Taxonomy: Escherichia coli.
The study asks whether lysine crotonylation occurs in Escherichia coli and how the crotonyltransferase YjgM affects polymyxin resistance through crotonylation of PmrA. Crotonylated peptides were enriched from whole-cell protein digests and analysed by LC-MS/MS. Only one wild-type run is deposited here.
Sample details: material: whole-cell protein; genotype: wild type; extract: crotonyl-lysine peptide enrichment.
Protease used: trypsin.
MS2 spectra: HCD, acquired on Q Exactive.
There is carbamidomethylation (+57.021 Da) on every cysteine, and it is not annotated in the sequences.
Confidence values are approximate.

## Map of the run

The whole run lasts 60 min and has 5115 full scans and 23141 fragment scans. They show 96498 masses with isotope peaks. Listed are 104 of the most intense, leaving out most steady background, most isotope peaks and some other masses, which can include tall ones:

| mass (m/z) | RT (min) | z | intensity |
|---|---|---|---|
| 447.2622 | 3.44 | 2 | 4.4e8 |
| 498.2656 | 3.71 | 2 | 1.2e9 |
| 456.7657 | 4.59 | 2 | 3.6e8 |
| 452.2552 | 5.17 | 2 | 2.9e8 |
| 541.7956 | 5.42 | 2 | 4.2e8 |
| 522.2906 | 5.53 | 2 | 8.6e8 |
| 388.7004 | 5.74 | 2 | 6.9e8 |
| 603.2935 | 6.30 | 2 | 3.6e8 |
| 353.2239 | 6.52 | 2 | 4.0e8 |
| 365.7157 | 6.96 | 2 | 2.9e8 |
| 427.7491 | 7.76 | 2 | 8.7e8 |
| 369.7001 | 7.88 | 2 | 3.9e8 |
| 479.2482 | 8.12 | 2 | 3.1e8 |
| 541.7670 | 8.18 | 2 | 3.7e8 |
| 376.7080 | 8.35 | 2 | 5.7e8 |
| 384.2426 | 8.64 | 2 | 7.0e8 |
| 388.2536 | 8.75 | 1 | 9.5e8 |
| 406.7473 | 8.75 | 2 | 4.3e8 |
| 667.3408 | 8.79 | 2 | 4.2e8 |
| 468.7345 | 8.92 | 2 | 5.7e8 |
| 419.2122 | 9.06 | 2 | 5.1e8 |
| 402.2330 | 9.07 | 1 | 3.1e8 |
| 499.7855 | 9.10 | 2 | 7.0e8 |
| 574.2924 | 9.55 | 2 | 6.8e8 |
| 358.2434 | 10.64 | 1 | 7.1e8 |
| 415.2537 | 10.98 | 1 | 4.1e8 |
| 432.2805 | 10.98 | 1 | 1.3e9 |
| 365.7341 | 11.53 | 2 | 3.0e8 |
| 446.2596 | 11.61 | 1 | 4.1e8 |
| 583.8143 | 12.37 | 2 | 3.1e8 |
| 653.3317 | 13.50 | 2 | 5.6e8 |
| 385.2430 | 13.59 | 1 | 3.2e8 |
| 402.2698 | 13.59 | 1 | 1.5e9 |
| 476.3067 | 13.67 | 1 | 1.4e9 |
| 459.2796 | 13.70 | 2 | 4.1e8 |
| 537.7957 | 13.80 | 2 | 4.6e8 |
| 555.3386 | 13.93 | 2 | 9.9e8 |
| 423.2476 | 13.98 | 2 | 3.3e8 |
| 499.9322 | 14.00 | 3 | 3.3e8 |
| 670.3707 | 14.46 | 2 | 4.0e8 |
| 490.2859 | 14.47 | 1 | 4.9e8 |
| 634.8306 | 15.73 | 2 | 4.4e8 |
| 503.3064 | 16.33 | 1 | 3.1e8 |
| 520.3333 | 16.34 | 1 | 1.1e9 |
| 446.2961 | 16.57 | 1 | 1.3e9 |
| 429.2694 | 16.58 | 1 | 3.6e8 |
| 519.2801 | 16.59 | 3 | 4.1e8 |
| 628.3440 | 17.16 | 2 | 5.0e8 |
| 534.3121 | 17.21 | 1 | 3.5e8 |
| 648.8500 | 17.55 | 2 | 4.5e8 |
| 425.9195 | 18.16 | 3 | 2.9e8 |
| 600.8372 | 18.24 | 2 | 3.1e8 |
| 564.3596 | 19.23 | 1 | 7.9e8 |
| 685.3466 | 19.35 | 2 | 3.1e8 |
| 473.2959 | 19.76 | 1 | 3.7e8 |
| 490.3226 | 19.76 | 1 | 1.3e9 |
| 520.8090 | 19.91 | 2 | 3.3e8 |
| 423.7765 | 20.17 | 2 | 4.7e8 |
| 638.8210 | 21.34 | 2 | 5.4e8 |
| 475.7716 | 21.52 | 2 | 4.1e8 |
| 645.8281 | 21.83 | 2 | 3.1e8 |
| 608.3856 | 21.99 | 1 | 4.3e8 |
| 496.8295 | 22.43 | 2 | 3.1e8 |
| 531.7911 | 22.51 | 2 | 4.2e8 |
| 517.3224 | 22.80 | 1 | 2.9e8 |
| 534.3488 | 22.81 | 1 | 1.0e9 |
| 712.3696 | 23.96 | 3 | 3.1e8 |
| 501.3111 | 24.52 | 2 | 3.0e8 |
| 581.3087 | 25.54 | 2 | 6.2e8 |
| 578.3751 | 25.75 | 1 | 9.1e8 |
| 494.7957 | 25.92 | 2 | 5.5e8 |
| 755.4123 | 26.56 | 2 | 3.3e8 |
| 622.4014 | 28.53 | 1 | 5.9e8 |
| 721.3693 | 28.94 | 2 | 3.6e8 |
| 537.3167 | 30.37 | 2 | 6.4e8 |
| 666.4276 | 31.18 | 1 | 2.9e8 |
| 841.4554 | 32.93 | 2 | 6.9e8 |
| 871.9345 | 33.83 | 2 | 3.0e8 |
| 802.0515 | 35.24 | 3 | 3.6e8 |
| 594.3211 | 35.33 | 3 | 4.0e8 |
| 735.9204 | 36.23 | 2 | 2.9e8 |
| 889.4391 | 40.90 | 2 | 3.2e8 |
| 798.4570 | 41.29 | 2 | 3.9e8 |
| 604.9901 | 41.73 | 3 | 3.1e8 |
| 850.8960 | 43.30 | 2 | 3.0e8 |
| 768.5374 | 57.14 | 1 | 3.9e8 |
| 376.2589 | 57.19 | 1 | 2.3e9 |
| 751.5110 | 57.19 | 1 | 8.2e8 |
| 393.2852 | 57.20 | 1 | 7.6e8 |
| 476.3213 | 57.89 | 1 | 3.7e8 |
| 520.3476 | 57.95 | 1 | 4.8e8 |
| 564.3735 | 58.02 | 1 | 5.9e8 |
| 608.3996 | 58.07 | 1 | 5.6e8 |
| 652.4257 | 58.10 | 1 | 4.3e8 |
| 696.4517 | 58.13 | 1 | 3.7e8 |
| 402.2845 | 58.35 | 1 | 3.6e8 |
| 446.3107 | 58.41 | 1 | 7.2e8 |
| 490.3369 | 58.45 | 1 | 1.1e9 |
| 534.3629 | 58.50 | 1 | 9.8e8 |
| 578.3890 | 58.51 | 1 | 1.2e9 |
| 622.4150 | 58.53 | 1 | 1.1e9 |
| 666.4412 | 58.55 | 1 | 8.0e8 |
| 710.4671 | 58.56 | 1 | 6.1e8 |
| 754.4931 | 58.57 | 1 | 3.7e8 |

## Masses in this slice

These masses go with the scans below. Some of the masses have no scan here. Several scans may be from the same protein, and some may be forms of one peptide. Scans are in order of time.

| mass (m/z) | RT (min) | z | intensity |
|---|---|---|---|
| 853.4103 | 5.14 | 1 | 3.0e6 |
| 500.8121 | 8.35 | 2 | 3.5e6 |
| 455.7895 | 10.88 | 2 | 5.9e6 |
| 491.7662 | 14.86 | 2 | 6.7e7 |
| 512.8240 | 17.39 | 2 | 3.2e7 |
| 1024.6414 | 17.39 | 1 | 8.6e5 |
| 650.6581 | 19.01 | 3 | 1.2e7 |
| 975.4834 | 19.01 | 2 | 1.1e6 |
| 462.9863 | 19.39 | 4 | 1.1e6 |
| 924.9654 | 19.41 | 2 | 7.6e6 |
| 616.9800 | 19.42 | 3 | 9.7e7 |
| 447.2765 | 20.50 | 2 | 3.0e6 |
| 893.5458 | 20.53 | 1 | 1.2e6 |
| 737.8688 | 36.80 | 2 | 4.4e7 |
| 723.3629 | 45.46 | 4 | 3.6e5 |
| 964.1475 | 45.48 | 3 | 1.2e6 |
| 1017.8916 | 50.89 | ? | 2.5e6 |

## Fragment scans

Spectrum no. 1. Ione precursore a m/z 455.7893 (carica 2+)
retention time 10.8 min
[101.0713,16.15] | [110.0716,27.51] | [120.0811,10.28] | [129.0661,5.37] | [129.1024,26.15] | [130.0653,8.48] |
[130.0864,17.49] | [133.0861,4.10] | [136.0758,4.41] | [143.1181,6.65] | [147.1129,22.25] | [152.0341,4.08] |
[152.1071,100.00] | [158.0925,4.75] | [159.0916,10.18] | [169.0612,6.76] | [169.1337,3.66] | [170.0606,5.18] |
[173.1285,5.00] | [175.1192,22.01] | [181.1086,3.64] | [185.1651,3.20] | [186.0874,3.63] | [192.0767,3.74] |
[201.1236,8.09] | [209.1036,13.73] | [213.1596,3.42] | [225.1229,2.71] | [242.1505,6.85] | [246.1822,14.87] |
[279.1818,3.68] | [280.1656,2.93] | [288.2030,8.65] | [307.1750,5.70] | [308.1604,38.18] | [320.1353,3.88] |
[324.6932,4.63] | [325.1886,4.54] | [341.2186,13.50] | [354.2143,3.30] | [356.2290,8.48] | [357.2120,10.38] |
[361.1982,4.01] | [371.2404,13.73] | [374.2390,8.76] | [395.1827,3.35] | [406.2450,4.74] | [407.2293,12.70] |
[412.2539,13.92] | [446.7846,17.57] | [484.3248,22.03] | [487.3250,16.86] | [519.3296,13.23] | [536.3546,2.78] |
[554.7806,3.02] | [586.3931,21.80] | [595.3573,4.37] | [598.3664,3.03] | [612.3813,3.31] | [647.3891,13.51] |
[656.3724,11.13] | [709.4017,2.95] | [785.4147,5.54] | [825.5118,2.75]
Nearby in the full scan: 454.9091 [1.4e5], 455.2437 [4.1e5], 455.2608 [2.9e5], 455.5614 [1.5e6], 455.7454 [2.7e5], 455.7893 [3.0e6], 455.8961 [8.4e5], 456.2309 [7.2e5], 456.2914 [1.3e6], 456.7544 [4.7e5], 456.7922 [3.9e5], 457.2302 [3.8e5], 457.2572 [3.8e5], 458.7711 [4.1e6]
Interpretation: QK[Crotonyl]VIQVK - 99%
Protein: Translation initiation factor IF-3 (infC, P0A709)
Assigned peaks:
[101.0713,16.15] = a1 | [110.0716,27.51] = n/a | [120.0811,10.28] = n/a | [129.0661,5.37] = n/a | [129.1024,26.15] = y1-H2O | [130.0653,8.48] = n/a |
[130.0864,17.49] = y1-NH3 | [133.0861,4.10] = n/a | [136.0758,4.41] = n/a | [143.1181,6.65] = n/a | [147.1129,22.25] = y1 | [152.0341,4.08] = n/a |
[152.1071,100.00] = n/a | [158.0925,4.75] = n/a | [159.0916,10.18] = n/a | [169.0612,6.76] = n/a | [169.1337,3.66] = n/a | [170.0606,5.18] = n/a |
[173.1285,5.00] = n/a | [175.1192,22.01] = n/a | [181.1086,3.64] = n/a | [185.1651,3.20] = n/a | [186.0874,3.63] = n/a | [192.0767,3.74] = n/a |
[201.1236,8.09] = n/a | [209.1036,13.73] = n/a | [213.1596,3.42] = n/a | [225.1229,2.71] = n/a | [242.1505,6.85] = n/a | [246.1822,14.87] = y2 |
[279.1818,3.68] = n/a | [280.1656,2.93] = n/a | [288.2030,8.65] = n/a | [307.1750,5.70] = b2-H2O | [308.1604,38.18] = b2-NH3 | [320.1353,3.88] = n/a |
[324.6932,4.63] = b5-NH3(2+) | [325.1886,4.54] = b2 | [341.2186,13.50] = VIQ internal | [354.2143,3.30] = n/a | [356.2290,8.48] = y3-H2O | [357.2120,10.38] = y3-NH3 |
[361.1982,4.01] = n/a | [371.2404,13.73] = n/a | [374.2390,8.76] = y3 | [395.1827,3.35] = n/a | [406.2450,4.74] = b3-H2O | [407.2293,12.70] = b3-NH3 |
[412.2539,13.92] = n/a | [446.7846,17.57] = p-H2O(2+) | [484.3248,22.03] = n/a | [487.3250,16.86] = y4 | [519.3296,13.23] = b4-H2O | [536.3546,2.78] = n/a |
[554.7806,3.02] = n/a | [586.3931,21.80] = y5 | [595.3573,4.37] = n/a | [598.3664,3.03] = n/a | [612.3813,3.31] = n/a | [647.3891,13.51] = b5-H2O |
[656.3724,11.13] = n/a | [709.4017,2.95] = n/a | [785.4147,5.54] = n/a | [825.5118,2.75] = n/a

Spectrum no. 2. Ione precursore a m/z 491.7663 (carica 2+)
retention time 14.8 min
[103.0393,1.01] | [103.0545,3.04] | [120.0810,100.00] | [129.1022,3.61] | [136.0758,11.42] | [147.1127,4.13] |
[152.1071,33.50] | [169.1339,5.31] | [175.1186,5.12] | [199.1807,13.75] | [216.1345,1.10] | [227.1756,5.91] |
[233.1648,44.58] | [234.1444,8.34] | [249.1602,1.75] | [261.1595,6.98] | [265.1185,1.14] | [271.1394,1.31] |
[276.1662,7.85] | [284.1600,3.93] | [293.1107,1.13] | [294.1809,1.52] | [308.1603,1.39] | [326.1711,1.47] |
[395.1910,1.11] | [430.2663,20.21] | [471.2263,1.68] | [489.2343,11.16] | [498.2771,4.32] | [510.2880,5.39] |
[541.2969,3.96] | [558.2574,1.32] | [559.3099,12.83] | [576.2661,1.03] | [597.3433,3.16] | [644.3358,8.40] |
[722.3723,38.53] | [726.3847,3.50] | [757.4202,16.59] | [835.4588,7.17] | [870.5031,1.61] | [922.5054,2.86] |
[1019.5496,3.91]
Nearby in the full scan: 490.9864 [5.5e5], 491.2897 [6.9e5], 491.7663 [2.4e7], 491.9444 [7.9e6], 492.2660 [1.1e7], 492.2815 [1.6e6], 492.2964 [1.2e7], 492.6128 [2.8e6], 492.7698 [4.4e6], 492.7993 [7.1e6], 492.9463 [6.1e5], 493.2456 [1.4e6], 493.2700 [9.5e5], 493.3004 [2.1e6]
Interpretation: FLYEK[Crotonyl]SK - 99%
Protein: Translation initiation factor IF-3 (infC, P0A709)
Assigned peaks:
[103.0393,1.01] = n/a | [103.0545,3.04] = n/a | [120.0810,100.00] = immonium F | [129.1022,3.61] = y1-H2O | [136.0758,11.42] = immonium Y | [147.1127,4.13] = y1 |
[152.1071,33.50] = n/a | [169.1339,5.31] = n/a | [175.1186,5.12] = n/a | [199.1807,13.75] = n/a | [216.1345,1.10] = y2-H2O | [227.1756,5.91] = n/a |
[233.1648,44.58] = a2 | [234.1444,8.34] = y2 | [249.1602,1.75] = n/a | [261.1595,6.98] = b2 | [265.1185,1.14] = YE-CO internal | [271.1394,1.31] = n/a |
[276.1662,7.85] = n/a | [284.1600,3.93] = K[Crotonyl]S internal | [293.1107,1.13] = YE internal | [294.1809,1.52] = n/a | [308.1603,1.39] = EK[Crotonyl]-H2O internal | [326.1711,1.47] = EK[Crotonyl] internal |
[395.1910,1.11] = n/a | [430.2663,20.21] = y3 | [471.2263,1.68] = YEK[Crotonyl]-H2O internal | [489.2343,11.16] = YEK[Crotonyl] internal | [498.2771,4.32] = n/a | [510.2880,5.39] = n/a |
[541.2969,3.96] = y4-H2O | [558.2574,1.32] = n/a | [559.3099,12.83] = y4 | [576.2661,1.03] = YEK[Crotonyl]S internal | [597.3433,3.16] = n/a | [644.3358,8.40] = n/a |
[722.3723,38.53] = y5 | [726.3847,3.50] = n/a | [757.4202,16.59] = n/a | [835.4588,7.17] = y6 | [870.5031,1.61] = n/a | [922.5054,2.86] = n/a |
[1019.5496,3.91] = n/a

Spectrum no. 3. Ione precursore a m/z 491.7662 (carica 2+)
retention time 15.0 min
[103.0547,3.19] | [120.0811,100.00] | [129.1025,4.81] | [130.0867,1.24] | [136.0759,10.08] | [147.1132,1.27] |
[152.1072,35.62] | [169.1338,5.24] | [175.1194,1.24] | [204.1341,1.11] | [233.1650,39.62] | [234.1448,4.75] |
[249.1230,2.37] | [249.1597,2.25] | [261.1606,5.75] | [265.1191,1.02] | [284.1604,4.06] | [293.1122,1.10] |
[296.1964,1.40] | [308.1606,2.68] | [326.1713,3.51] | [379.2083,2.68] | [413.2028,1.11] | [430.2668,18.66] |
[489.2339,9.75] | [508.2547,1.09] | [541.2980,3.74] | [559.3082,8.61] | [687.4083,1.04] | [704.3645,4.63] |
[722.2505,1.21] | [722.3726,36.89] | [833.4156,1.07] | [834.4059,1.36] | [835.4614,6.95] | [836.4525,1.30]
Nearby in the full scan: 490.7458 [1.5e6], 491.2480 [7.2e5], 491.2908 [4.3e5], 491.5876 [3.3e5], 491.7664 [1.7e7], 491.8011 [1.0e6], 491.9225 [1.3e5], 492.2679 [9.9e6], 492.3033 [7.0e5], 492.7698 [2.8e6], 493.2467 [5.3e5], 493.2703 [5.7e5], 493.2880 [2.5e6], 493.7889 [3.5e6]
The same precursor as scan 2 and at about the same time. Shared peaks include scan 2's b2, y1, y2, y3, y4, y5 and y6.
Interpretation: FLYEK[Crotonyl]SK - 99%
Protein: Translation initiation factor IF-3 (infC, P0A709)
Assigned peaks:
[103.0547,3.19] = n/a | [120.0811,100.00] = immonium F | [129.1025,4.81] = y1-H2O | [130.0867,1.24] = y1-NH3 | [136.0759,10.08] = immonium Y | [147.1132,1.27] = y1 |
[152.1072,35.62] = n/a | [169.1338,5.24] = n/a | [175.1194,1.24] = n/a | [204.1341,1.11] = n/a | [233.1650,39.62] = a2 | [234.1448,4.75] = y2 |
[249.1230,2.37] = n/a | [249.1597,2.25] = n/a | [261.1606,5.75] = b2 | [265.1191,1.02] = YE-CO internal | [284.1604,4.06] = K[Crotonyl]S internal | [293.1122,1.10] = YE internal |
[296.1964,1.40] = n/a | [308.1606,2.68] = EK[Crotonyl]-H2O internal | [326.1713,3.51] = EK[Crotonyl] internal | [379.2083,2.68] = n/a | [413.2028,1.11] = EK[Crotonyl]S internal | [430.2668,18.66] = y3 |
[489.2339,9.75] = YEK[Crotonyl] internal | [508.2547,1.09] = n/a | [541.2980,3.74] = y4-H2O | [559.3082,8.61] = y4 | [687.4083,1.04] = n/a | [704.3645,4.63] = y5-H2O |
[722.2505,1.21] = n/a | [722.3726,36.89] = y5 | [833.4156,1.07] = n/a | [834.4059,1.36] = n/a | [835.4614,6.95] = y6 | [836.4525,1.30] = n/a

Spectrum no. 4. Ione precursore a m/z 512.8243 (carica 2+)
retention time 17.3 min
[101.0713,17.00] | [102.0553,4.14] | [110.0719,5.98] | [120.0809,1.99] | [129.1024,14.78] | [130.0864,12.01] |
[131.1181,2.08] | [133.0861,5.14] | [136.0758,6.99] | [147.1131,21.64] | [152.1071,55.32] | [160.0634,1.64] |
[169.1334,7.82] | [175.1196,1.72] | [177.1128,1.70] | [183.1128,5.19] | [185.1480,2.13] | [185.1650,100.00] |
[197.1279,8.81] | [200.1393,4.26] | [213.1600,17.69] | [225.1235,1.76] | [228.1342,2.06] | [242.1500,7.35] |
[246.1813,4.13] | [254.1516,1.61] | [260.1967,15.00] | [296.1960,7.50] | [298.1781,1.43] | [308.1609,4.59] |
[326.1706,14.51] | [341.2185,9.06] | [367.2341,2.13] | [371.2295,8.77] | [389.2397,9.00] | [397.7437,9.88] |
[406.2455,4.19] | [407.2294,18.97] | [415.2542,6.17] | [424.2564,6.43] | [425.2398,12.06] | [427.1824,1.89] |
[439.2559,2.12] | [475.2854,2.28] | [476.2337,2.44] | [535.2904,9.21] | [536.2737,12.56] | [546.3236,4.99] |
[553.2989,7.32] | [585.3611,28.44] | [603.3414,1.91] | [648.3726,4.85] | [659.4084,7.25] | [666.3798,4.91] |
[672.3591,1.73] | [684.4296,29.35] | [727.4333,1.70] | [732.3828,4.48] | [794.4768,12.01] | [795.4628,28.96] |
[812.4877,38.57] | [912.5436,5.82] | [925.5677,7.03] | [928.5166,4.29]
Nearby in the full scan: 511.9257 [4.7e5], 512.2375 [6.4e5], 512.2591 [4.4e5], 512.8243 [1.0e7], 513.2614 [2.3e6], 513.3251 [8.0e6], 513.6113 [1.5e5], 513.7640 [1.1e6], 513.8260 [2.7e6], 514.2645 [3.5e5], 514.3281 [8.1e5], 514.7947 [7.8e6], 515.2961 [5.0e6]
Interpretation: VIQVK[Crotonyl]EIK - 99%
Protein: Translation initiation factor IF-3 (infC, P0A709)
Assigned peaks:
[101.0713,17.00] = immonium Q | [102.0553,4.14] = immonium E | [110.0719,5.98] = n/a | [120.0809,1.99] = n/a | [129.1024,14.78] = y1-H2O | [130.0864,12.01] = y1-NH3 |
[131.1181,2.08] = n/a | [133.0861,5.14] = n/a | [136.0758,6.99] = n/a | [147.1131,21.64] = y1 | [152.1071,55.32] = n/a | [160.0634,1.64] = n/a |
[169.1334,7.82] = n/a | [175.1196,1.72] = n/a | [177.1128,1.70] = n/a | [183.1128,5.19] = n/a | [185.1480,2.13] = n/a | [185.1650,100.00] = a2 |
[197.1279,8.81] = n/a | [200.1393,4.26] = QV-CO internal | [213.1600,17.69] = b2 | [225.1235,1.76] = n/a | [228.1342,2.06] = QV internal | [242.1500,7.35] = IQ internal |
[246.1813,4.13] = n/a | [254.1516,1.61] = n/a | [260.1967,15.00] = y2 | [296.1960,7.50] = VK[Crotonyl] internal | [298.1781,1.43] = K[Crotonyl]E-CO internal | [308.1609,4.59] = K[Crotonyl]E-H2O internal |
[326.1706,14.51] = K[Crotonyl]E internal | [341.2185,9.06] = b3 | [367.2341,2.13] = n/a | [371.2295,8.77] = y3-H2O | [389.2397,9.00] = y3 | [397.7437,9.88] = y6-H2O(2+) |
[406.2455,4.19] = n/a | [407.2294,18.97] = VK[Crotonyl]E-H2O internal | [415.2542,6.17] = n/a | [424.2564,6.43] = QVK[Crotonyl] internal | [425.2398,12.06] = VK[Crotonyl]E internal | [427.1824,1.89] = n/a |
[439.2559,2.12] = K[Crotonyl]EI internal | [475.2854,2.28] = n/a | [476.2337,2.44] = n/a | [535.2904,9.21] = n/a | [536.2737,12.56] = n/a | [546.3236,4.99] = n/a |
[553.2989,7.32] = QVK[Crotonyl]E internal | [585.3611,28.44] = y4 | [603.3414,1.91] = n/a | [648.3726,4.85] = n/a | [659.4084,7.25] = n/a | [666.3798,4.91] = n/a |
[672.3591,1.73] = n/a | [684.4296,29.35] = y5 | [727.4333,1.70] = n/a | [732.3828,4.48] = n/a | [794.4768,12.01] = y6-H2O | [795.4628,28.96] = y6-NH3 |
[812.4877,38.57] = y6 | [912.5436,5.82] = n/a | [925.5677,7.03] = y7 | [928.5166,4.29] = n/a

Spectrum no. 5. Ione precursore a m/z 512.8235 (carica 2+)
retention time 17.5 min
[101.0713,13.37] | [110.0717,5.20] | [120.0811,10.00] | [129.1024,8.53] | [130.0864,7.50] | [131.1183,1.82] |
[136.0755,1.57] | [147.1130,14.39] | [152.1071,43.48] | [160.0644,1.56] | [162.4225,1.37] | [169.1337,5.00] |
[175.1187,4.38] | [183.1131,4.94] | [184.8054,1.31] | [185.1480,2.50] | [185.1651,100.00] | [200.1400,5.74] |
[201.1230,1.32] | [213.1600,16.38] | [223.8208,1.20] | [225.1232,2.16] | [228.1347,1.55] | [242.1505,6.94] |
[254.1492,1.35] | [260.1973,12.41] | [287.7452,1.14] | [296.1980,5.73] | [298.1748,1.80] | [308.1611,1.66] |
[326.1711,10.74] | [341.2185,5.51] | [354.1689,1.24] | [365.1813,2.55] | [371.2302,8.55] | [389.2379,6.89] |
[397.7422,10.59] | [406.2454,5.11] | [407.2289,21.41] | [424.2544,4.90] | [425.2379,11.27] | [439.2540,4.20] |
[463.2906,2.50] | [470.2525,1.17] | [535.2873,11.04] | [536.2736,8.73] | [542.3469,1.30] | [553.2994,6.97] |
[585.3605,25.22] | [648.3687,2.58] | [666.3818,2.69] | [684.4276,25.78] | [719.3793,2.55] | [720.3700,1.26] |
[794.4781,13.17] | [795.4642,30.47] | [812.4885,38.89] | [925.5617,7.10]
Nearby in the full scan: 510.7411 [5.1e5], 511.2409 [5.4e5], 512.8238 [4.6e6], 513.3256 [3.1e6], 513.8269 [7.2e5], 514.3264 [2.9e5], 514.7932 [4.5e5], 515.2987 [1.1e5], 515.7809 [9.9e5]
Same precursor as scan 4 and at about the same time. Shared peaks include that scan's b2, b3, y1, y2, y3, y4, y5 and y6.
Interpretation: VIQVK[Crotonyl]EIK - 99%
Protein: Translation initiation factor IF-3 (infC, P0A709)
Assigned peaks:
[101.0713,13.37] = immonium Q | [110.0717,5.20] = n/a | [120.0811,10.00] = n/a | [129.1024,8.53] = y1-H2O | [130.0864,7.50] = y1-NH3 | [131.1183,1.82] = n/a |
[136.0755,1.57] = n/a | [147.1130,14.39] = y1 | [152.1071,43.48] = n/a | [160.0644,1.56] = n/a | [162.4225,1.37] = n/a | [169.1337,5.00] = n/a |
[175.1187,4.38] = n/a | [183.1131,4.94] = n/a | [184.8054,1.31] = n/a | [185.1480,2.50] = n/a | [185.1651,100.00] = a2 | [200.1400,5.74] = QV-CO internal |
[201.1230,1.32] = n/a | [213.1600,16.38] = b2 | [223.8208,1.20] = n/a | [225.1232,2.16] = n/a | [228.1347,1.55] = QV internal | [242.1505,6.94] = IQ internal |
[254.1492,1.35] = n/a | [260.1973,12.41] = y2 | [287.7452,1.14] = n/a | [296.1980,5.73] = VK[Crotonyl] internal | [298.1748,1.80] = K[Crotonyl]E-CO internal | [308.1611,1.66] = K[Crotonyl]E-H2O internal |
[326.1711,10.74] = K[Crotonyl]E internal | [341.2185,5.51] = b3 | [354.1689,1.24] = n/a | [365.1813,2.55] = n/a | [371.2302,8.55] = y3-H2O | [389.2379,6.89] = y3 |
[397.7422,10.59] = y6-H2O(2+) | [406.2454,5.11] = n/a | [407.2289,21.41] = VK[Crotonyl]E-H2O internal | [424.2544,4.90] = QVK[Crotonyl] internal | [425.2379,11.27] = VK[Crotonyl]E internal | [439.2540,4.20] = K[Crotonyl]EI internal |
[463.2906,2.50] = y7(2+) | [470.2525,1.17] = n/a | [535.2873,11.04] = n/a | [536.2736,8.73] = n/a | [542.3469,1.30] = n/a | [553.2994,6.97] = QVK[Crotonyl]E internal |
[585.3605,25.22] = y4 | [648.3687,2.58] = n/a | [666.3818,2.69] = n/a | [684.4276,25.78] = y5 | [719.3793,2.55] = n/a | [720.3700,1.26] = n/a |
[794.4781,13.17] = y6-H2O | [795.4642,30.47] = y6-NH3 | [812.4885,38.89] = y6 | [925.5617,7.10] = n/a

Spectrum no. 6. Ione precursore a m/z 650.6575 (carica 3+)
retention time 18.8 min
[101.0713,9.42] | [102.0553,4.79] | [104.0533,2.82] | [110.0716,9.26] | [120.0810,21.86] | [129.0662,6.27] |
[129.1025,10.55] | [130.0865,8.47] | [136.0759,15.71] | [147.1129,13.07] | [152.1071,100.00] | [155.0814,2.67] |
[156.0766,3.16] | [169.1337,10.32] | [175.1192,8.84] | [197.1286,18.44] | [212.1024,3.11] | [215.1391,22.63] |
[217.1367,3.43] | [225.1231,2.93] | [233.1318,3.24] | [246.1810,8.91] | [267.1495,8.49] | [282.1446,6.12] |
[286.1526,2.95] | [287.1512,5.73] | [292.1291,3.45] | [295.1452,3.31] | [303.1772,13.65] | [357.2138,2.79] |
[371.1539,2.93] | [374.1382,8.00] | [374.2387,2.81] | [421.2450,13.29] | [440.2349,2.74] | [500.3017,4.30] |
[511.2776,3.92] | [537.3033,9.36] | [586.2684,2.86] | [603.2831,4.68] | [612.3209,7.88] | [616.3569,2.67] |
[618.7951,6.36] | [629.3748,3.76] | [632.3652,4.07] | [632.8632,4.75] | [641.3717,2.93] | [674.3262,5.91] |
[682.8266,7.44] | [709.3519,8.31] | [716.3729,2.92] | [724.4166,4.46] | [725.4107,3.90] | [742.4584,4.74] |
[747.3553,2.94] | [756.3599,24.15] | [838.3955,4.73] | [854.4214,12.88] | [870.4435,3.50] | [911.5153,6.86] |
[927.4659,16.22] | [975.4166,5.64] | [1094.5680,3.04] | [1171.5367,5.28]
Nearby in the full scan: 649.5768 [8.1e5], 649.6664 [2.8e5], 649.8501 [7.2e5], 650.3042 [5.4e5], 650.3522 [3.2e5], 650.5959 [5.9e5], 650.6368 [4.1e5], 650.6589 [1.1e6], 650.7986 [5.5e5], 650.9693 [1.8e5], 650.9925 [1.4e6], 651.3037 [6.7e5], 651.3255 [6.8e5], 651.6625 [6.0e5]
Interpretation: EIK[Crotonyl]FRPGTDEGDYQVK - 99%
Protein: Translation initiation factor IF-3 (infC, P0A709)
Assigned peaks:
[101.0713,9.42] = immonium Q | [102.0553,4.79] = a1 | [104.0533,2.82] = n/a | [110.0716,9.26] = n/a | [120.0810,21.86] = immonium F | [129.0662,6.27] = n/a |
[129.1025,10.55] = y1-H2O | [130.0865,8.47] = y1-NH3 | [136.0759,15.71] = immonium Y | [147.1129,13.07] = y1 | [152.1071,100.00] = n/a | [155.0814,2.67] = n/a |
[156.0766,3.16] = n/a | [169.1337,10.32] = n/a | [175.1192,8.84] = n/a | [197.1286,18.44] = n/a | [212.1024,3.11] = n/a | [215.1391,22.63] = a2 |
[217.1367,3.43] = n/a | [225.1231,2.93] = b2-H2O | [233.1318,3.24] = n/a | [246.1810,8.91] = y2 | [267.1495,8.49] = n/a | [282.1446,6.12] = n/a |
[286.1526,2.95] = n/a | [287.1512,5.73] = n/a | [292.1291,3.45] = n/a | [295.1452,3.31] = n/a | [303.1772,13.65] = n/a | [357.2138,2.79] = y3-NH3 |
[371.1539,2.93] = PGTD internal | [374.1382,8.00] = n/a | [374.2387,2.81] = y3 | [421.2450,13.29] = b3-H2O | [440.2349,2.74] = n/a | [500.3017,4.30] = K[Crotonyl]FR internal |
[511.2776,3.92] = n/a | [537.3033,9.36] = y4 | [586.2684,2.86] = n/a | [603.2831,4.68] = n/a | [612.3209,7.88] = n/a | [616.3569,2.67] = n/a |
[618.7951,6.36] = n/a | [629.3748,3.76] = n/a | [632.3652,4.07] = n/a | [632.8632,4.75] = n/a | [641.3717,2.93] = n/a | [674.3262,5.91] = n/a |
[682.8266,7.44] = y12(2+) | [709.3519,8.31] = y6 | [716.3729,2.92] = n/a | [724.4166,4.46] = b5-H2O | [725.4107,3.90] = n/a | [742.4584,4.74] = n/a |
[747.3553,2.94] = y13-H2O(2+) | [756.3599,24.15] = y13(2+) | [838.3955,4.73] = y7 | [854.4214,12.88] = y14(2+) | [870.4435,3.50] = n/a | [911.5153,6.86] = n/a |
[927.4659,16.22] = n/a | [975.4166,5.64] = n/a | [1094.5680,3.04] = b9-H2O | [1171.5367,5.28] = n/a

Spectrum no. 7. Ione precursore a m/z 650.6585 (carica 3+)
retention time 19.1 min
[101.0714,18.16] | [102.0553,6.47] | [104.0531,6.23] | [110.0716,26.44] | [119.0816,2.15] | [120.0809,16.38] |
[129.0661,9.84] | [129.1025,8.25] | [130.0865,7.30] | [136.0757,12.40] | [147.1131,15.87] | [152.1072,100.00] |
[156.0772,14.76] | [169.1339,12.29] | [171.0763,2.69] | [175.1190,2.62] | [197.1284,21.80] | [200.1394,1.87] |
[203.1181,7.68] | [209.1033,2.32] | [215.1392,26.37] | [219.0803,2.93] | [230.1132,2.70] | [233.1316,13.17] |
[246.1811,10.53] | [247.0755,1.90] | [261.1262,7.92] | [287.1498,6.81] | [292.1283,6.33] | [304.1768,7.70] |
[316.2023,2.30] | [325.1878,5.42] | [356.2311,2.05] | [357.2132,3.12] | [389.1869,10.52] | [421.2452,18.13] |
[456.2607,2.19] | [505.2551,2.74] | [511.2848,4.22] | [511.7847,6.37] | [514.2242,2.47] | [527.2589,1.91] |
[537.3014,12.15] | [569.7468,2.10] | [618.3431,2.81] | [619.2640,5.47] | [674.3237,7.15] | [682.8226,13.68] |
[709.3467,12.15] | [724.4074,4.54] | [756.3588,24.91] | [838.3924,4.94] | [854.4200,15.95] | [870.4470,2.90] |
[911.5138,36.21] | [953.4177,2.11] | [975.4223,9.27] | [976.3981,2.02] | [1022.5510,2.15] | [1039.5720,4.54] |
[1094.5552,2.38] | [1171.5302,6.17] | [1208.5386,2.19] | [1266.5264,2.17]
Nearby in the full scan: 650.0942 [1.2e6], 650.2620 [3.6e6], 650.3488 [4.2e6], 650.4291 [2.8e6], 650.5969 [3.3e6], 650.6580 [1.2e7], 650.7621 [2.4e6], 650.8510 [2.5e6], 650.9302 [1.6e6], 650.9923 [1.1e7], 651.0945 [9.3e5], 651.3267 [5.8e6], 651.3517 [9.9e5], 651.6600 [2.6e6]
Same precursor as scan 6 and at about the same time. Shared peaks include that scan's y1, y2, y4, y6, y7, y12(2+), y13(2+) and y14(2+).
Interpretation: EIK[Crotonyl]FRPGTDEGDYQVK - 99%
Protein: Translation initiation factor IF-3 (infC, P0A709)
Assigned peaks:
[101.0714,18.16] = immonium Q | [102.0553,6.47] = a1 | [104.0531,6.23] = n/a | [110.0716,26.44] = n/a | [119.0816,2.15] = n/a | [120.0809,16.38] = immonium F |
[129.0661,9.84] = n/a | [129.1025,8.25] = y1-H2O | [130.0865,7.30] = y1-NH3 | [136.0757,12.40] = immonium Y | [147.1131,15.87] = y1 | [152.1072,100.00] = n/a |
[156.0772,14.76] = n/a | [169.1339,12.29] = n/a | [171.0763,2.69] = n/a | [175.1190,2.62] = n/a | [197.1284,21.80] = n/a | [200.1394,1.87] = n/a |
[203.1181,7.68] = n/a | [209.1033,2.32] = n/a | [215.1392,26.37] = a2 | [219.0803,2.93] = n/a | [230.1132,2.70] = n/a | [233.1316,13.17] = n/a |
[246.1811,10.53] = y2 | [247.0755,1.90] = n/a | [261.1262,7.92] = n/a | [287.1498,6.81] = n/a | [292.1283,6.33] = n/a | [304.1768,7.70] = n/a |
[316.2023,2.30] = n/a | [325.1878,5.42] = n/a | [356.2311,2.05] = y3-H2O | [357.2132,3.12] = y3-NH3 | [389.1869,10.52] = n/a | [421.2452,18.13] = b3-H2O |
[456.2607,2.19] = n/a | [505.2551,2.74] = n/a | [511.2848,4.22] = n/a | [511.7847,6.37] = n/a | [514.2242,2.47] = n/a | [527.2589,1.91] = n/a |
[537.3014,12.15] = y4 | [569.7468,2.10] = n/a | [618.3431,2.81] = n/a | [619.2640,5.47] = n/a | [674.3237,7.15] = n/a | [682.8226,13.68] = y12(2+) |
[709.3467,12.15] = y6 | [724.4074,4.54] = b5-H2O | [756.3588,24.91] = y13(2+) | [838.3924,4.94] = y7 | [854.4200,15.95] = y14(2+) | [870.4470,2.90] = n/a |
[911.5138,36.21] = n/a | [953.4177,2.11] = y8 | [975.4223,9.27] = n/a | [976.3981,2.02] = n/a | [1022.5510,2.15] = n/a | [1039.5720,4.54] = n/a |
[1094.5552,2.38] = b9-H2O | [1171.5302,6.17] = n/a | [1208.5386,2.19] = y11 | [1266.5264,2.17] = n/a

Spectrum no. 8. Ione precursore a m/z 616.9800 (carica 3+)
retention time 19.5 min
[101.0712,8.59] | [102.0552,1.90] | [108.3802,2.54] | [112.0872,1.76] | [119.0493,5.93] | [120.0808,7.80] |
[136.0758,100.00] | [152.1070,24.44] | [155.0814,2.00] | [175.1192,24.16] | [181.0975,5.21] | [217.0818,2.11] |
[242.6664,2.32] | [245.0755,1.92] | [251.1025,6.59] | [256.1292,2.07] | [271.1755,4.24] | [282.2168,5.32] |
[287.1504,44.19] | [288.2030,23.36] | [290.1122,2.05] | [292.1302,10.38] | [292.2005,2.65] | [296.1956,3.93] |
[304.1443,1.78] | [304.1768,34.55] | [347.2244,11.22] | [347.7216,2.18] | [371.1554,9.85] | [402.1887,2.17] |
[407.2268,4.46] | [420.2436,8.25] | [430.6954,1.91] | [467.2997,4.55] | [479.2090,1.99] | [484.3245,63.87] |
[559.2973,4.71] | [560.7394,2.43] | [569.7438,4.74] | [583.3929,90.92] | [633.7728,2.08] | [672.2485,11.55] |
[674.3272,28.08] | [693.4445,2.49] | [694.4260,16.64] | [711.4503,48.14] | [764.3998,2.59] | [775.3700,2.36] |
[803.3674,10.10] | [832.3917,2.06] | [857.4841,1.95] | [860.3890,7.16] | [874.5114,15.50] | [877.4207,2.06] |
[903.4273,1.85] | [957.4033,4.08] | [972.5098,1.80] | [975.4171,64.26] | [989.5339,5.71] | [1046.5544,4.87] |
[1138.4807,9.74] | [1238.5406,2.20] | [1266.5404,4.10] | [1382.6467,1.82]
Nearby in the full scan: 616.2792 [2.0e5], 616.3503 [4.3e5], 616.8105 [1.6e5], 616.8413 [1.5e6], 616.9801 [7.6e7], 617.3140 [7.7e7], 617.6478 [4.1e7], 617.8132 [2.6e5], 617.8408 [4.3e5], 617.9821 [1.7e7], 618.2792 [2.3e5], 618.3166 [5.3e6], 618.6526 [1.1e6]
Interpretation: FRPGTDEGDYQVK[Crotonyl]LR - 99%
Protein: Translation initiation factor IF-3 (infC, P0A709)
Assigned peaks:
[101.0712,8.59] = immonium Q | [102.0552,1.90] = immonium E | [108.3802,2.54] = n/a | [112.0872,1.76] = immonium R-NH3 | [119.0493,5.93] = n/a | [120.0808,7.80] = immonium F |
[136.0758,100.00] = immonium Y | [152.1070,24.44] = n/a | [155.0814,2.00] = PG internal | [175.1192,24.16] = y1 | [181.0975,5.21] = n/a | [217.0818,2.11] = TD internal |
[242.6664,2.32] = y3(2+) | [245.0755,1.92] = DE internal | [251.1025,6.59] = n/a | [256.1292,2.07] = PGT internal | [271.1755,4.24] = y2-NH3 | [282.2168,5.32] = n/a |
[287.1504,44.19] = b2-NH3 | [288.2030,23.36] = y2 | [290.1122,2.05] = n/a | [292.1302,10.38] = YQ internal | [292.2005,2.65] = y4(2+) | [296.1956,3.93] = VK[Crotonyl] internal |
[304.1443,1.78] = n/a | [304.1768,34.55] = b2 | [347.2244,11.22] = n/a | [347.7216,2.18] = n/a | [371.1554,9.85] = PGTD internal | [402.1887,2.17] = b7(2+) |
[407.2268,4.46] = n/a | [420.2436,8.25] = n/a | [430.6954,1.91] = b8(2+) | [467.2997,4.55] = y3-NH3 | [479.2090,1.99] = b9-H2O(2+) | [484.3245,63.87] = y3 |
[559.2973,4.71] = b5 | [560.7394,2.43] = b10-H2O(2+) | [569.7438,4.74] = b10(2+) | [583.3929,90.92] = y4 | [633.7728,2.08] = b11(2+) | [672.2485,11.55] = n/a |
[674.3272,28.08] = b6 | [693.4445,2.49] = n/a | [694.4260,16.64] = y5-NH3 | [711.4503,48.14] = y5 | [764.3998,2.59] = n/a | [775.3700,2.36] = a7 |
[803.3674,10.10] = b7 | [832.3917,2.06] = a8 | [857.4841,1.95] = y6-NH3 | [860.3890,7.16] = b8 | [874.5114,15.50] = y6 | [877.4207,2.06] = n/a |
[903.4273,1.85] = n/a | [957.4033,4.08] = b9-H2O | [972.5098,1.80] = y7-NH3 | [975.4171,64.26] = b9 | [989.5339,5.71] = y7 | [1046.5544,4.87] = y8 |
[1138.4807,9.74] = b10 | [1238.5406,2.20] = a11 | [1266.5404,4.10] = b11 | [1382.6467,1.82] = n/a

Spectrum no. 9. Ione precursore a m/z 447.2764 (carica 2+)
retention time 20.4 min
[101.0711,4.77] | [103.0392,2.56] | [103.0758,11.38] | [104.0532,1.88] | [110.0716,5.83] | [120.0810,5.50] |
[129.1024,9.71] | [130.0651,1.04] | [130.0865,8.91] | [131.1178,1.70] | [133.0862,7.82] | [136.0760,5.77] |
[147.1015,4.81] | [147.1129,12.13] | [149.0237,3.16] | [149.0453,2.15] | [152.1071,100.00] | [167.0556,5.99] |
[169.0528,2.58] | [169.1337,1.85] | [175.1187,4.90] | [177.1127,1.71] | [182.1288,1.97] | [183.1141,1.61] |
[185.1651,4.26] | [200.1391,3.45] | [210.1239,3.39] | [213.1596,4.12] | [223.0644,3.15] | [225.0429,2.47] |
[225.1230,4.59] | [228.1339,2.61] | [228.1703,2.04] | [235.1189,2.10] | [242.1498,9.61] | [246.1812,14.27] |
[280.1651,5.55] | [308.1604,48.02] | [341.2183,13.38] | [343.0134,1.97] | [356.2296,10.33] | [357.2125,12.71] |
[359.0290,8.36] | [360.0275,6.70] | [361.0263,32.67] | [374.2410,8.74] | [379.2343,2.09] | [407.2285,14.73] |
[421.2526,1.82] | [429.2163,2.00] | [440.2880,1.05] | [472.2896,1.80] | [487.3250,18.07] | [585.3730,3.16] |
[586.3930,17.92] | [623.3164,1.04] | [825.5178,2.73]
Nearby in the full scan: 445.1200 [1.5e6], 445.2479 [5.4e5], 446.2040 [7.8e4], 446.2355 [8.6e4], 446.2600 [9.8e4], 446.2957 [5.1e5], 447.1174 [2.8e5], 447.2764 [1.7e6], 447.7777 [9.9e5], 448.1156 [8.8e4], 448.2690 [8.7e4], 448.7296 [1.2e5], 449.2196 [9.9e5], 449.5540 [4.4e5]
Compared with scan 1, the neutral mass is about 17.03 Da lighter. The peaks in common include that scan's y1, y2, y3, y4 and y5. Moved by the same mass: that scan's b2 to 308.1604.
Interpretation: [Gln->pyro-Glu]-QK[Crotonyl]VIQVK - 99%
Protein: Translation initiation factor IF-3 (infC, P0A709)
Assigned peaks:
[101.0711,4.77] = immonium Q | [103.0392,2.56] = n/a | [103.0758,11.38] = n/a | [104.0532,1.88] = n/a | [110.0716,5.83] = n/a | [120.0810,5.50] = n/a |
[129.1024,9.71] = y1-H2O | [130.0651,1.04] = n/a | [130.0865,8.91] = y1-NH3 | [131.1178,1.70] = n/a | [133.0862,7.82] = n/a | [136.0760,5.77] = n/a |
[147.1015,4.81] = n/a | [147.1129,12.13] = y1 | [149.0237,3.16] = n/a | [149.0453,2.15] = n/a | [152.1071,100.00] = n/a | [167.0556,5.99] = n/a |
[169.0528,2.58] = n/a | [169.1337,1.85] = n/a | [175.1187,4.90] = n/a | [177.1127,1.71] = n/a | [182.1288,1.97] = n/a | [183.1141,1.61] = n/a |
[185.1651,4.26] = n/a | [200.1391,3.45] = n/a | [210.1239,3.39] = n/a | [213.1596,4.12] = n/a | [223.0644,3.15] = n/a | [225.0429,2.47] = n/a |
[225.1230,4.59] = n/a | [228.1339,2.61] = n/a | [228.1703,2.04] = y2-H2O | [235.1189,2.10] = n/a | [242.1498,9.61] = n/a | [246.1812,14.27] = y2 |
[280.1651,5.55] = a2 | [308.1604,48.02] = b2 | [341.2183,13.38] = VIQ internal | [343.0134,1.97] = n/a | [356.2296,10.33] = y3-H2O | [357.2125,12.71] = y3-NH3 |
[359.0290,8.36] = n/a | [360.0275,6.70] = n/a | [361.0263,32.67] = n/a | [374.2410,8.74] = y3 | [379.2343,2.09] = a3 | [407.2285,14.73] = b3 |
[421.2526,1.82] = n/a | [429.2163,2.00] = n/a | [440.2880,1.05] = VIQV internal | [472.2896,1.80] = n/a | [487.3250,18.07] = y4 | [585.3730,3.16] = n/a |
[586.3930,17.92] = y5 | [623.3164,1.04] = n/a | [825.5178,2.73] = n/a

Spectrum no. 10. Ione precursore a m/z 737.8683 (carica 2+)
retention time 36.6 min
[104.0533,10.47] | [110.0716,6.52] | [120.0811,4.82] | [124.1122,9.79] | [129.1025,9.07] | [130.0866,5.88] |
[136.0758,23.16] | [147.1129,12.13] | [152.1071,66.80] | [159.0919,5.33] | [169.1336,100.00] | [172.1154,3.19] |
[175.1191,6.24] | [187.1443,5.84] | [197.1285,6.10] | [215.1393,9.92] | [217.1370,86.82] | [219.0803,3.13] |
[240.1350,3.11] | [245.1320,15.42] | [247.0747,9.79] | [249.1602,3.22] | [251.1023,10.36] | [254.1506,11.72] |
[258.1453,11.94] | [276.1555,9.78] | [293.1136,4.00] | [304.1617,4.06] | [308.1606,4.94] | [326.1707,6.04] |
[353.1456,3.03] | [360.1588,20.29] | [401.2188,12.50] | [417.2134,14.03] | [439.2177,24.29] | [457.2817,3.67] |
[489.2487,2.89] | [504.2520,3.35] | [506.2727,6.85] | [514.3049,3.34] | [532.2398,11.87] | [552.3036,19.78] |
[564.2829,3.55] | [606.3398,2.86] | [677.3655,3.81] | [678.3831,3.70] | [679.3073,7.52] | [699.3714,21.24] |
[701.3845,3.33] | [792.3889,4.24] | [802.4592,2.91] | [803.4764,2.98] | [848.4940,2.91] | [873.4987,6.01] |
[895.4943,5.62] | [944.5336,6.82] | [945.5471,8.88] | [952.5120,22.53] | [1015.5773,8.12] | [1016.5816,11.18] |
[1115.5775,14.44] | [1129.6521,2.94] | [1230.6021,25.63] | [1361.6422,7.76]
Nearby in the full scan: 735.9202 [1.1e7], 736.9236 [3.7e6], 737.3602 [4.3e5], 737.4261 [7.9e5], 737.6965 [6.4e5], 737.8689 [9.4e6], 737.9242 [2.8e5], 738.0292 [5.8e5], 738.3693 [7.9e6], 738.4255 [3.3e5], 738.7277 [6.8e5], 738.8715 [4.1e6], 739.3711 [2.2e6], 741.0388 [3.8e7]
Interpretation: IMDYGK[Crotonyl]FLYEK - 99%
Protein: Translation initiation factor IF-3 (infC, P0A709)
Assigned peaks:
[104.0533,10.47] = immonium M | [110.0716,6.52] = n/a | [120.0811,4.82] = immonium F | [124.1122,9.79] = n/a | [129.1025,9.07] = y1-H2O | [130.0866,5.88] = y1-NH3 |
[136.0758,23.16] = immonium Y | [147.1129,12.13] = y1 | [152.1071,66.80] = n/a | [159.0919,5.33] = n/a | [169.1336,100.00] = n/a | [172.1154,3.19] = n/a |
[175.1191,6.24] = n/a | [187.1443,5.84] = n/a | [197.1285,6.10] = n/a | [215.1393,9.92] = n/a | [217.1370,86.82] = a2 | [219.0803,3.13] = MD-CO internal |
[240.1350,3.11] = n/a | [245.1320,15.42] = b2 | [247.0747,9.79] = MD internal | [249.1602,3.22] = n/a | [251.1023,10.36] = n/a | [254.1506,11.72] = GK[Crotonyl] internal |
[258.1453,11.94] = y2-H2O | [276.1555,9.78] = y2 | [293.1136,4.00] = YE internal | [304.1617,4.06] = n/a | [308.1606,4.94] = n/a | [326.1707,6.04] = n/a |
[353.1456,3.03] = n/a | [360.1588,20.29] = b3 | [401.2188,12.50] = GK[Crotonyl]F internal | [417.2134,14.03] = YGK[Crotonyl] internal | [439.2177,24.29] = y3 | [457.2817,3.67] = K[Crotonyl]FL internal |
[489.2487,2.89] = n/a | [504.2520,3.35] = n/a | [506.2727,6.85] = n/a | [514.3049,3.34] = GK[Crotonyl]FL internal | [532.2398,11.87] = DYGK[Crotonyl] internal | [552.3036,19.78] = y4 |
[564.2829,3.55] = YGK[Crotonyl]F internal | [606.3398,2.86] = n/a | [677.3655,3.81] = n/a | [678.3831,3.70] = n/a | [679.3073,7.52] = n/a | [699.3714,21.24] = y5 |
[701.3845,3.33] = n/a | [792.3889,4.24] = n/a | [802.4592,2.91] = n/a | [803.4764,2.98] = n/a | [848.4940,2.91] = n/a | [873.4987,6.01] = n/a |
[895.4943,5.62] = y6 | [944.5336,6.82] = n/a | [945.5471,8.88] = n/a | [952.5120,22.53] = y7 | [1015.5773,8.12] = n/a | [1016.5816,11.18] = n/a |
[1115.5775,14.44] = y8 | [1129.6521,2.94] = n/a | [1230.6021,25.63] = y9 | [1361.6422,7.76] = y10

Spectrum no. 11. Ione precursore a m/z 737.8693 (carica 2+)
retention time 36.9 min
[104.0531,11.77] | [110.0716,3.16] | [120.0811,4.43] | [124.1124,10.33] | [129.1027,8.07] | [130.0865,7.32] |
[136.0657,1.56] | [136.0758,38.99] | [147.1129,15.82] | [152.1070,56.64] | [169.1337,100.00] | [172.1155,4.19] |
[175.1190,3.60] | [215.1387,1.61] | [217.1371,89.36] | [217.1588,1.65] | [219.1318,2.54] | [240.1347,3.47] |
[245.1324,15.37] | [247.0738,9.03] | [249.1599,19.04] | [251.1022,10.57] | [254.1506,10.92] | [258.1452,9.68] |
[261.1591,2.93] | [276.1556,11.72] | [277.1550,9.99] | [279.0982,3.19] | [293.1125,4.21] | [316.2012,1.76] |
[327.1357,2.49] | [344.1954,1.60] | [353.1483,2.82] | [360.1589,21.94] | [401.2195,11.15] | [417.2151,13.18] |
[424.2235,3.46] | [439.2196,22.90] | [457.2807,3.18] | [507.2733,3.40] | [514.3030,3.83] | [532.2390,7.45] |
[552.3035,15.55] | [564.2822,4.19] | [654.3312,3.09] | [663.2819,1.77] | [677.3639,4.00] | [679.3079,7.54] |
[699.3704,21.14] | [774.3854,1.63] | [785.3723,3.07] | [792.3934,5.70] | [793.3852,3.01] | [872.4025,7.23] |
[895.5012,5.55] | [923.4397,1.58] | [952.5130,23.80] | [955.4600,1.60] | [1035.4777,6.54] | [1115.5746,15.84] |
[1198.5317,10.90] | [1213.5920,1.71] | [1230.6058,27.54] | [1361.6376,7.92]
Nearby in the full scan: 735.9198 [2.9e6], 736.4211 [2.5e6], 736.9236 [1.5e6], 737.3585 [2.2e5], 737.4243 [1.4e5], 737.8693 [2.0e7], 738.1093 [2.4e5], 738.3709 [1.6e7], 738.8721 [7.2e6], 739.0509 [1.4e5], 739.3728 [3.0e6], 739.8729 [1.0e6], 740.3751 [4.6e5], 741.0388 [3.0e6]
Same precursor as scan 10 and at about the same time. Recurring here: scan 10's y3, y4, y5, y6, y7, y8, y9 and y10.
Interpretation: IMDYGK[Crotonyl]FLYEK - 99%
Protein: Translation initiation factor IF-3 (infC, P0A709)
Assigned peaks:
[104.0531,11.77] = immonium M | [110.0716,3.16] = n/a | [120.0811,4.43] = immonium F | [124.1124,10.33] = n/a | [129.1027,8.07] = y1-H2O | [130.0865,7.32] = y1-NH3 |
[136.0657,1.56] = n/a | [136.0758,38.99] = immonium Y | [147.1129,15.82] = y1 | [152.1070,56.64] = n/a | [169.1337,100.00] = n/a | [172.1155,4.19] = n/a |
[175.1190,3.60] = n/a | [215.1387,1.61] = n/a | [217.1371,89.36] = a2 | [217.1588,1.65] = n/a | [219.1318,2.54] = n/a | [240.1347,3.47] = n/a |
[245.1324,15.37] = b2 | [247.0738,9.03] = MD internal | [249.1599,19.04] = LY-CO internal | [251.1022,10.57] = DY-CO internal | [254.1506,10.92] = GK[Crotonyl] internal | [258.1452,9.68] = y2-H2O |
[261.1591,2.93] = FL internal | [276.1556,11.72] = y2 | [277.1550,9.99] = LY internal | [279.0982,3.19] = DY internal | [293.1125,4.21] = YE internal | [316.2012,1.76] = K[Crotonyl]F-CO internal |
[327.1357,2.49] = n/a | [344.1954,1.60] = K[Crotonyl]F internal | [353.1483,2.82] = n/a | [360.1589,21.94] = b3 | [401.2195,11.15] = GK[Crotonyl]F internal | [417.2151,13.18] = YGK[Crotonyl] internal |
[424.2235,3.46] = FLY internal | [439.2196,22.90] = y3 | [457.2807,3.18] = K[Crotonyl]FL internal | [507.2733,3.40] = n/a | [514.3030,3.83] = GK[Crotonyl]FL internal | [532.2390,7.45] = DYGK[Crotonyl] internal |
[552.3035,15.55] = y4 | [564.2822,4.19] = YGK[Crotonyl]F internal | [654.3312,3.09] = n/a | [663.2819,1.77] = n/a | [677.3639,4.00] = n/a | [679.3079,7.54] = n/a |
[699.3704,21.14] = y5 | [774.3854,1.63] = n/a | [785.3723,3.07] = n/a | [792.3934,5.70] = n/a | [793.3852,3.01] = n/a | [872.4025,7.23] = n/a |
[895.5012,5.55] = y6 | [923.4397,1.58] = b7 | [952.5130,23.80] = y7 | [955.4600,1.60] = n/a | [1035.4777,6.54] = n/a | [1115.5746,15.84] = y8 |
[1198.5317,10.90] = n/a | [1213.5920,1.71] = n/a | [1230.6058,27.54] = y9 | [1361.6376,7.92] = y10

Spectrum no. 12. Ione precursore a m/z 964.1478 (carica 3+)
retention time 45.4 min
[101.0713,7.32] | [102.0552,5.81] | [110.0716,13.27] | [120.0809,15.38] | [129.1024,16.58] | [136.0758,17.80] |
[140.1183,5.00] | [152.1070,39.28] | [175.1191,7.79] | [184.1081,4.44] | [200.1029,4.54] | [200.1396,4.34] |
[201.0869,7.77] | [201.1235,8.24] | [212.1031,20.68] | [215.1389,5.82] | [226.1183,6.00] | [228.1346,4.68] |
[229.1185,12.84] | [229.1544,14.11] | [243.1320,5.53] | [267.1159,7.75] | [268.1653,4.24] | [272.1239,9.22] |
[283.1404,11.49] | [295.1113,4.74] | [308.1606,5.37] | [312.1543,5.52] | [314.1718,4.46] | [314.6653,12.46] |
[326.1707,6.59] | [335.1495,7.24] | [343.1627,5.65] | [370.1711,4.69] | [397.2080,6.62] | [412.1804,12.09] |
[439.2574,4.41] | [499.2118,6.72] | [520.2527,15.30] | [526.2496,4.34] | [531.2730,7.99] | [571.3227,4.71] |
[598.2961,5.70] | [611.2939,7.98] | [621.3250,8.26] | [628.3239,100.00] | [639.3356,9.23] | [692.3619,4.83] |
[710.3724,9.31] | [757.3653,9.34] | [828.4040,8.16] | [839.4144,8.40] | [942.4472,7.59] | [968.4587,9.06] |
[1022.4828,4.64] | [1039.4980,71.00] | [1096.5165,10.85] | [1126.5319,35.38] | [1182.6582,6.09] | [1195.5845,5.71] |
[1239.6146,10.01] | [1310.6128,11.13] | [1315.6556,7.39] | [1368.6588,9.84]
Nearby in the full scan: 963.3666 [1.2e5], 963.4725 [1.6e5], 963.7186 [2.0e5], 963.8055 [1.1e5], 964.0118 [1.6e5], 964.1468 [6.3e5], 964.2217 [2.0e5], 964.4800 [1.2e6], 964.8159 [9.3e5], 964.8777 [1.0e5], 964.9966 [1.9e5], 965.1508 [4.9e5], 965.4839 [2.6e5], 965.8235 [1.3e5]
Interpretation: EALEK[Crotonyl]AEEAGVDLVEISPNAEPPVCR - 99%
Protein: Translation initiation factor IF-3 (infC, P0A709)
Assigned peaks:
[101.0713,7.32] = n/a | [102.0552,5.81] = a1 | [110.0716,13.27] = n/a | [120.0809,15.38] = n/a | [129.1024,16.58] = n/a | [136.0758,17.80] = n/a |
[140.1183,5.00] = n/a | [152.1070,39.28] = n/a | [175.1191,7.79] = y1 | [184.1081,4.44] = PN-CO internal | [200.1029,4.54] = n/a | [200.1396,4.34] = n/a |
[201.0869,7.77] = b2 | [201.1235,8.24] = IS internal | [212.1031,20.68] = PN internal | [215.1389,5.82] = LE-CO internal | [226.1183,6.00] = n/a | [228.1346,4.68] = AGV internal |
[229.1185,12.84] = DL internal | [229.1544,14.11] = n/a | [243.1320,5.53] = LE internal | [267.1159,7.75] = n/a | [268.1653,4.24] = K[Crotonyl]A internal | [272.1239,9.22] = GVD internal |
[283.1404,11.49] = PNA internal | [295.1113,4.74] = n/a | [308.1606,5.37] = EK[Crotonyl]-H2O internal | [312.1543,5.52] = n/a | [314.1718,4.46] = b3 | [314.6653,12.46] = y5(2+) |
[326.1707,6.59] = EK[Crotonyl] internal | [335.1495,7.24] = y2 | [343.1627,5.65] = AGVD internal | [370.1711,4.69] = SPNA internal | [397.2080,6.62] = EK[Crotonyl]A internal | [412.1804,12.09] = PNAE internal |
[439.2574,4.41] = LEK[Crotonyl] internal | [499.2118,6.72] = n/a | [520.2527,15.30] = b9(2+) | [526.2496,4.34] = EK[Crotonyl]AE internal | [531.2730,7.99] = y4 | [571.3227,4.71] = n/a |
[598.2961,5.70] = b11(2+) | [611.2939,7.98] = y5-NH3 | [621.3250,8.26] = b5-H2O | [628.3239,100.00] = y5 | [639.3356,9.23] = b5 | [692.3619,4.83] = b6-H2O |
[710.3724,9.31] = b6 | [757.3653,9.34] = y6 | [828.4040,8.16] = y7 | [839.4144,8.40] = b7 | [942.4472,7.59] = y8 | [968.4587,9.06] = b8 |
[1022.4828,4.64] = n/a | [1039.4980,71.00] = b9 | [1096.5165,10.85] = b10 | [1126.5319,35.38] = y10 | [1182.6582,6.09] = n/a | [1195.5845,5.71] = b11 |
[1239.6146,10.01] = y11 | [1310.6128,11.13] = b12 | [1315.6556,7.39] = n/a | [1368.6588,9.84] = y12

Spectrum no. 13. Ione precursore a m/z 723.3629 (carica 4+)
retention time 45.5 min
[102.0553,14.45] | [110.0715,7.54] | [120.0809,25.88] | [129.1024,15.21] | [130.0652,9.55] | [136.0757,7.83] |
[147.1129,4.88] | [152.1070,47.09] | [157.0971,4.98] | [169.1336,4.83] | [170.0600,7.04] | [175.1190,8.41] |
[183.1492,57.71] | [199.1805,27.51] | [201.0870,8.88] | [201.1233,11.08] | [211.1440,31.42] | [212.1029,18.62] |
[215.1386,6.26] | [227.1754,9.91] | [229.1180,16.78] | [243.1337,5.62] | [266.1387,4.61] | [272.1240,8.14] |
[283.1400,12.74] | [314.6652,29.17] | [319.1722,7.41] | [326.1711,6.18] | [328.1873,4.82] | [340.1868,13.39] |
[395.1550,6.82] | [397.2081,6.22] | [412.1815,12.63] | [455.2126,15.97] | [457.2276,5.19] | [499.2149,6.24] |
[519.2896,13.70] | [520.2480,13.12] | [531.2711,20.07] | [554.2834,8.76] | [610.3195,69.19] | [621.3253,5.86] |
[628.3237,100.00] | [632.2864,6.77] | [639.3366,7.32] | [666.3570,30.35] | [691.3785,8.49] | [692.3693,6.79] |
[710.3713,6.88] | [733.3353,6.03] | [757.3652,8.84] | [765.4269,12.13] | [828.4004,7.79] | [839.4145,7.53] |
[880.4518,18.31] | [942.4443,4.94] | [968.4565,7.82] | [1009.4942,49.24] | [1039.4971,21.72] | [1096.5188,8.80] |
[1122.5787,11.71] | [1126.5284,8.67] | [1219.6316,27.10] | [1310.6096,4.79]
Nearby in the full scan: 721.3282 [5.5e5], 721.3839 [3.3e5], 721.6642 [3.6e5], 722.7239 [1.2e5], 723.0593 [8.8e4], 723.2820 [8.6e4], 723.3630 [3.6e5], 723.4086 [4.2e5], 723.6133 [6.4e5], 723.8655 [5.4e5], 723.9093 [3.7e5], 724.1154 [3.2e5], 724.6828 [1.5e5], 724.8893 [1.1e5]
Same neutral mass as scan 12, in a different charge state and at about the same time. Recurring here: scan 12's y1, y4, y5, y5(2+), y6, y7, y8 and y10.
Interpretation: EALEK[Crotonyl]AEEAGVDLVEISPNAEPPVCR - 90%
Protein: Translation initiation factor IF-3 (infC, P0A709)
Assigned peaks:
[102.0553,14.45] = a1 | [110.0715,7.54] = n/a | [120.0809,25.88] = n/a | [129.1024,15.21] = n/a | [130.0652,9.55] = n/a | [136.0757,7.83] = n/a |
[147.1129,4.88] = n/a | [152.1070,47.09] = n/a | [157.0971,4.98] = n/a | [169.1336,4.83] = n/a | [170.0600,7.04] = n/a | [175.1190,8.41] = y1 |
[183.1492,57.71] = n/a | [199.1805,27.51] = n/a | [201.0870,8.88] = b2 | [201.1233,11.08] = n/a | [211.1440,31.42] = n/a | [212.1029,18.62] = n/a |
[215.1386,6.26] = n/a | [227.1754,9.91] = n/a | [229.1180,16.78] = n/a | [243.1337,5.62] = n/a | [266.1387,4.61] = y4(2+) | [272.1240,8.14] = GVD internal |
[283.1400,12.74] = PNA internal | [314.6652,29.17] = y5(2+) | [319.1722,7.41] = n/a | [326.1711,6.18] = n/a | [328.1873,4.82] = VDL internal | [340.1868,13.39] = n/a |
[395.1550,6.82] = n/a | [397.2081,6.22] = EK[Crotonyl]A internal | [412.1815,12.63] = PNAE internal | [455.2126,15.97] = n/a | [457.2276,5.19] = DLVE internal | [499.2149,6.24] = n/a |
[519.2896,13.70] = n/a | [520.2480,13.12] = b9(2+) | [531.2711,20.07] = y4 | [554.2834,8.76] = n/a | [610.3195,69.19] = n/a | [621.3253,5.86] = b5-H2O |
[628.3237,100.00] = y5 | [632.2864,6.77] = n/a | [639.3366,7.32] = b5 | [666.3570,30.35] = n/a | [691.3785,8.49] = n/a | [692.3693,6.79] = n/a |
[710.3713,6.88] = b6 | [733.3353,6.03] = n/a | [757.3652,8.84] = y6 | [765.4269,12.13] = n/a | [828.4004,7.79] = y7 | [839.4145,7.53] = b7 |
[880.4518,18.31] = n/a | [942.4443,4.94] = y8 | [968.4565,7.82] = b8 | [1009.4942,49.24] = n/a | [1039.4971,21.72] = b9 | [1096.5188,8.80] = b10 |
[1122.5787,11.71] = n/a | [1126.5284,8.67] = y10 | [1219.6316,27.10] = n/a | [1310.6096,4.79] = b12

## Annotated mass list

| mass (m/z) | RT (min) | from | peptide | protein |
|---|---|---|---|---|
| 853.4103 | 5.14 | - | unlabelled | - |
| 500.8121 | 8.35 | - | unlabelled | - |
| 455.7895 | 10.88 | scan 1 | QK[Crotonyl]VIQVK | infC |
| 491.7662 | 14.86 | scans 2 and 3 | FLYEK[Crotonyl]SK | infC |
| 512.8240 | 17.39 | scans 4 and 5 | VIQVK[Crotonyl]EIK | infC |
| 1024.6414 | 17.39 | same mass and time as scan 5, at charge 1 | VIQVK[Crotonyl]EIK | infC |
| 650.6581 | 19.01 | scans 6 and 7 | EIK[Crotonyl]FRPGTDEGDYQVK | infC |
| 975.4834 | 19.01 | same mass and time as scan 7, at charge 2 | EIK[Crotonyl]FRPGTDEGDYQVK | infC |
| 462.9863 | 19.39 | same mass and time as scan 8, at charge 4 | FRPGTDEGDYQVK[Crotonyl]LR | infC |
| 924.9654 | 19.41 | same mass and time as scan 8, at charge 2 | FRPGTDEGDYQVK[Crotonyl]LR | infC |
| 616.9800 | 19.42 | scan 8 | FRPGTDEGDYQVK[Crotonyl]LR | infC |
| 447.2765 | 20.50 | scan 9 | [Gln->pyro-Glu]-QK[Crotonyl]VIQVK | infC |
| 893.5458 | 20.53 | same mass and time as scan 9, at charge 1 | [Gln->pyro-Glu]-QK[Crotonyl]VIQVK | infC |
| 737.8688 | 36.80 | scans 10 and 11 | IMDYGK[Crotonyl]FLYEK | infC |
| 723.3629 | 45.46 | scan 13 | EALEK[Crotonyl]AEEAGVDLVEISPNAEPPVCR | infC |
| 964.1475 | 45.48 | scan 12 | EALEK[Crotonyl]AEEAGVDLVEISPNAEPPVCR | infC |
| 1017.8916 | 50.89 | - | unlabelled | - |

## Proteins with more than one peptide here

- Scans 1, 2, 3, 4, 5, 6, 7, 8, 9, 10, 11, 12 and 13: 7 peptides of Translation initiation factor IF-3 (infC, P0A709). These scans cover residues 41-79 and 88-112 of its 180 residues.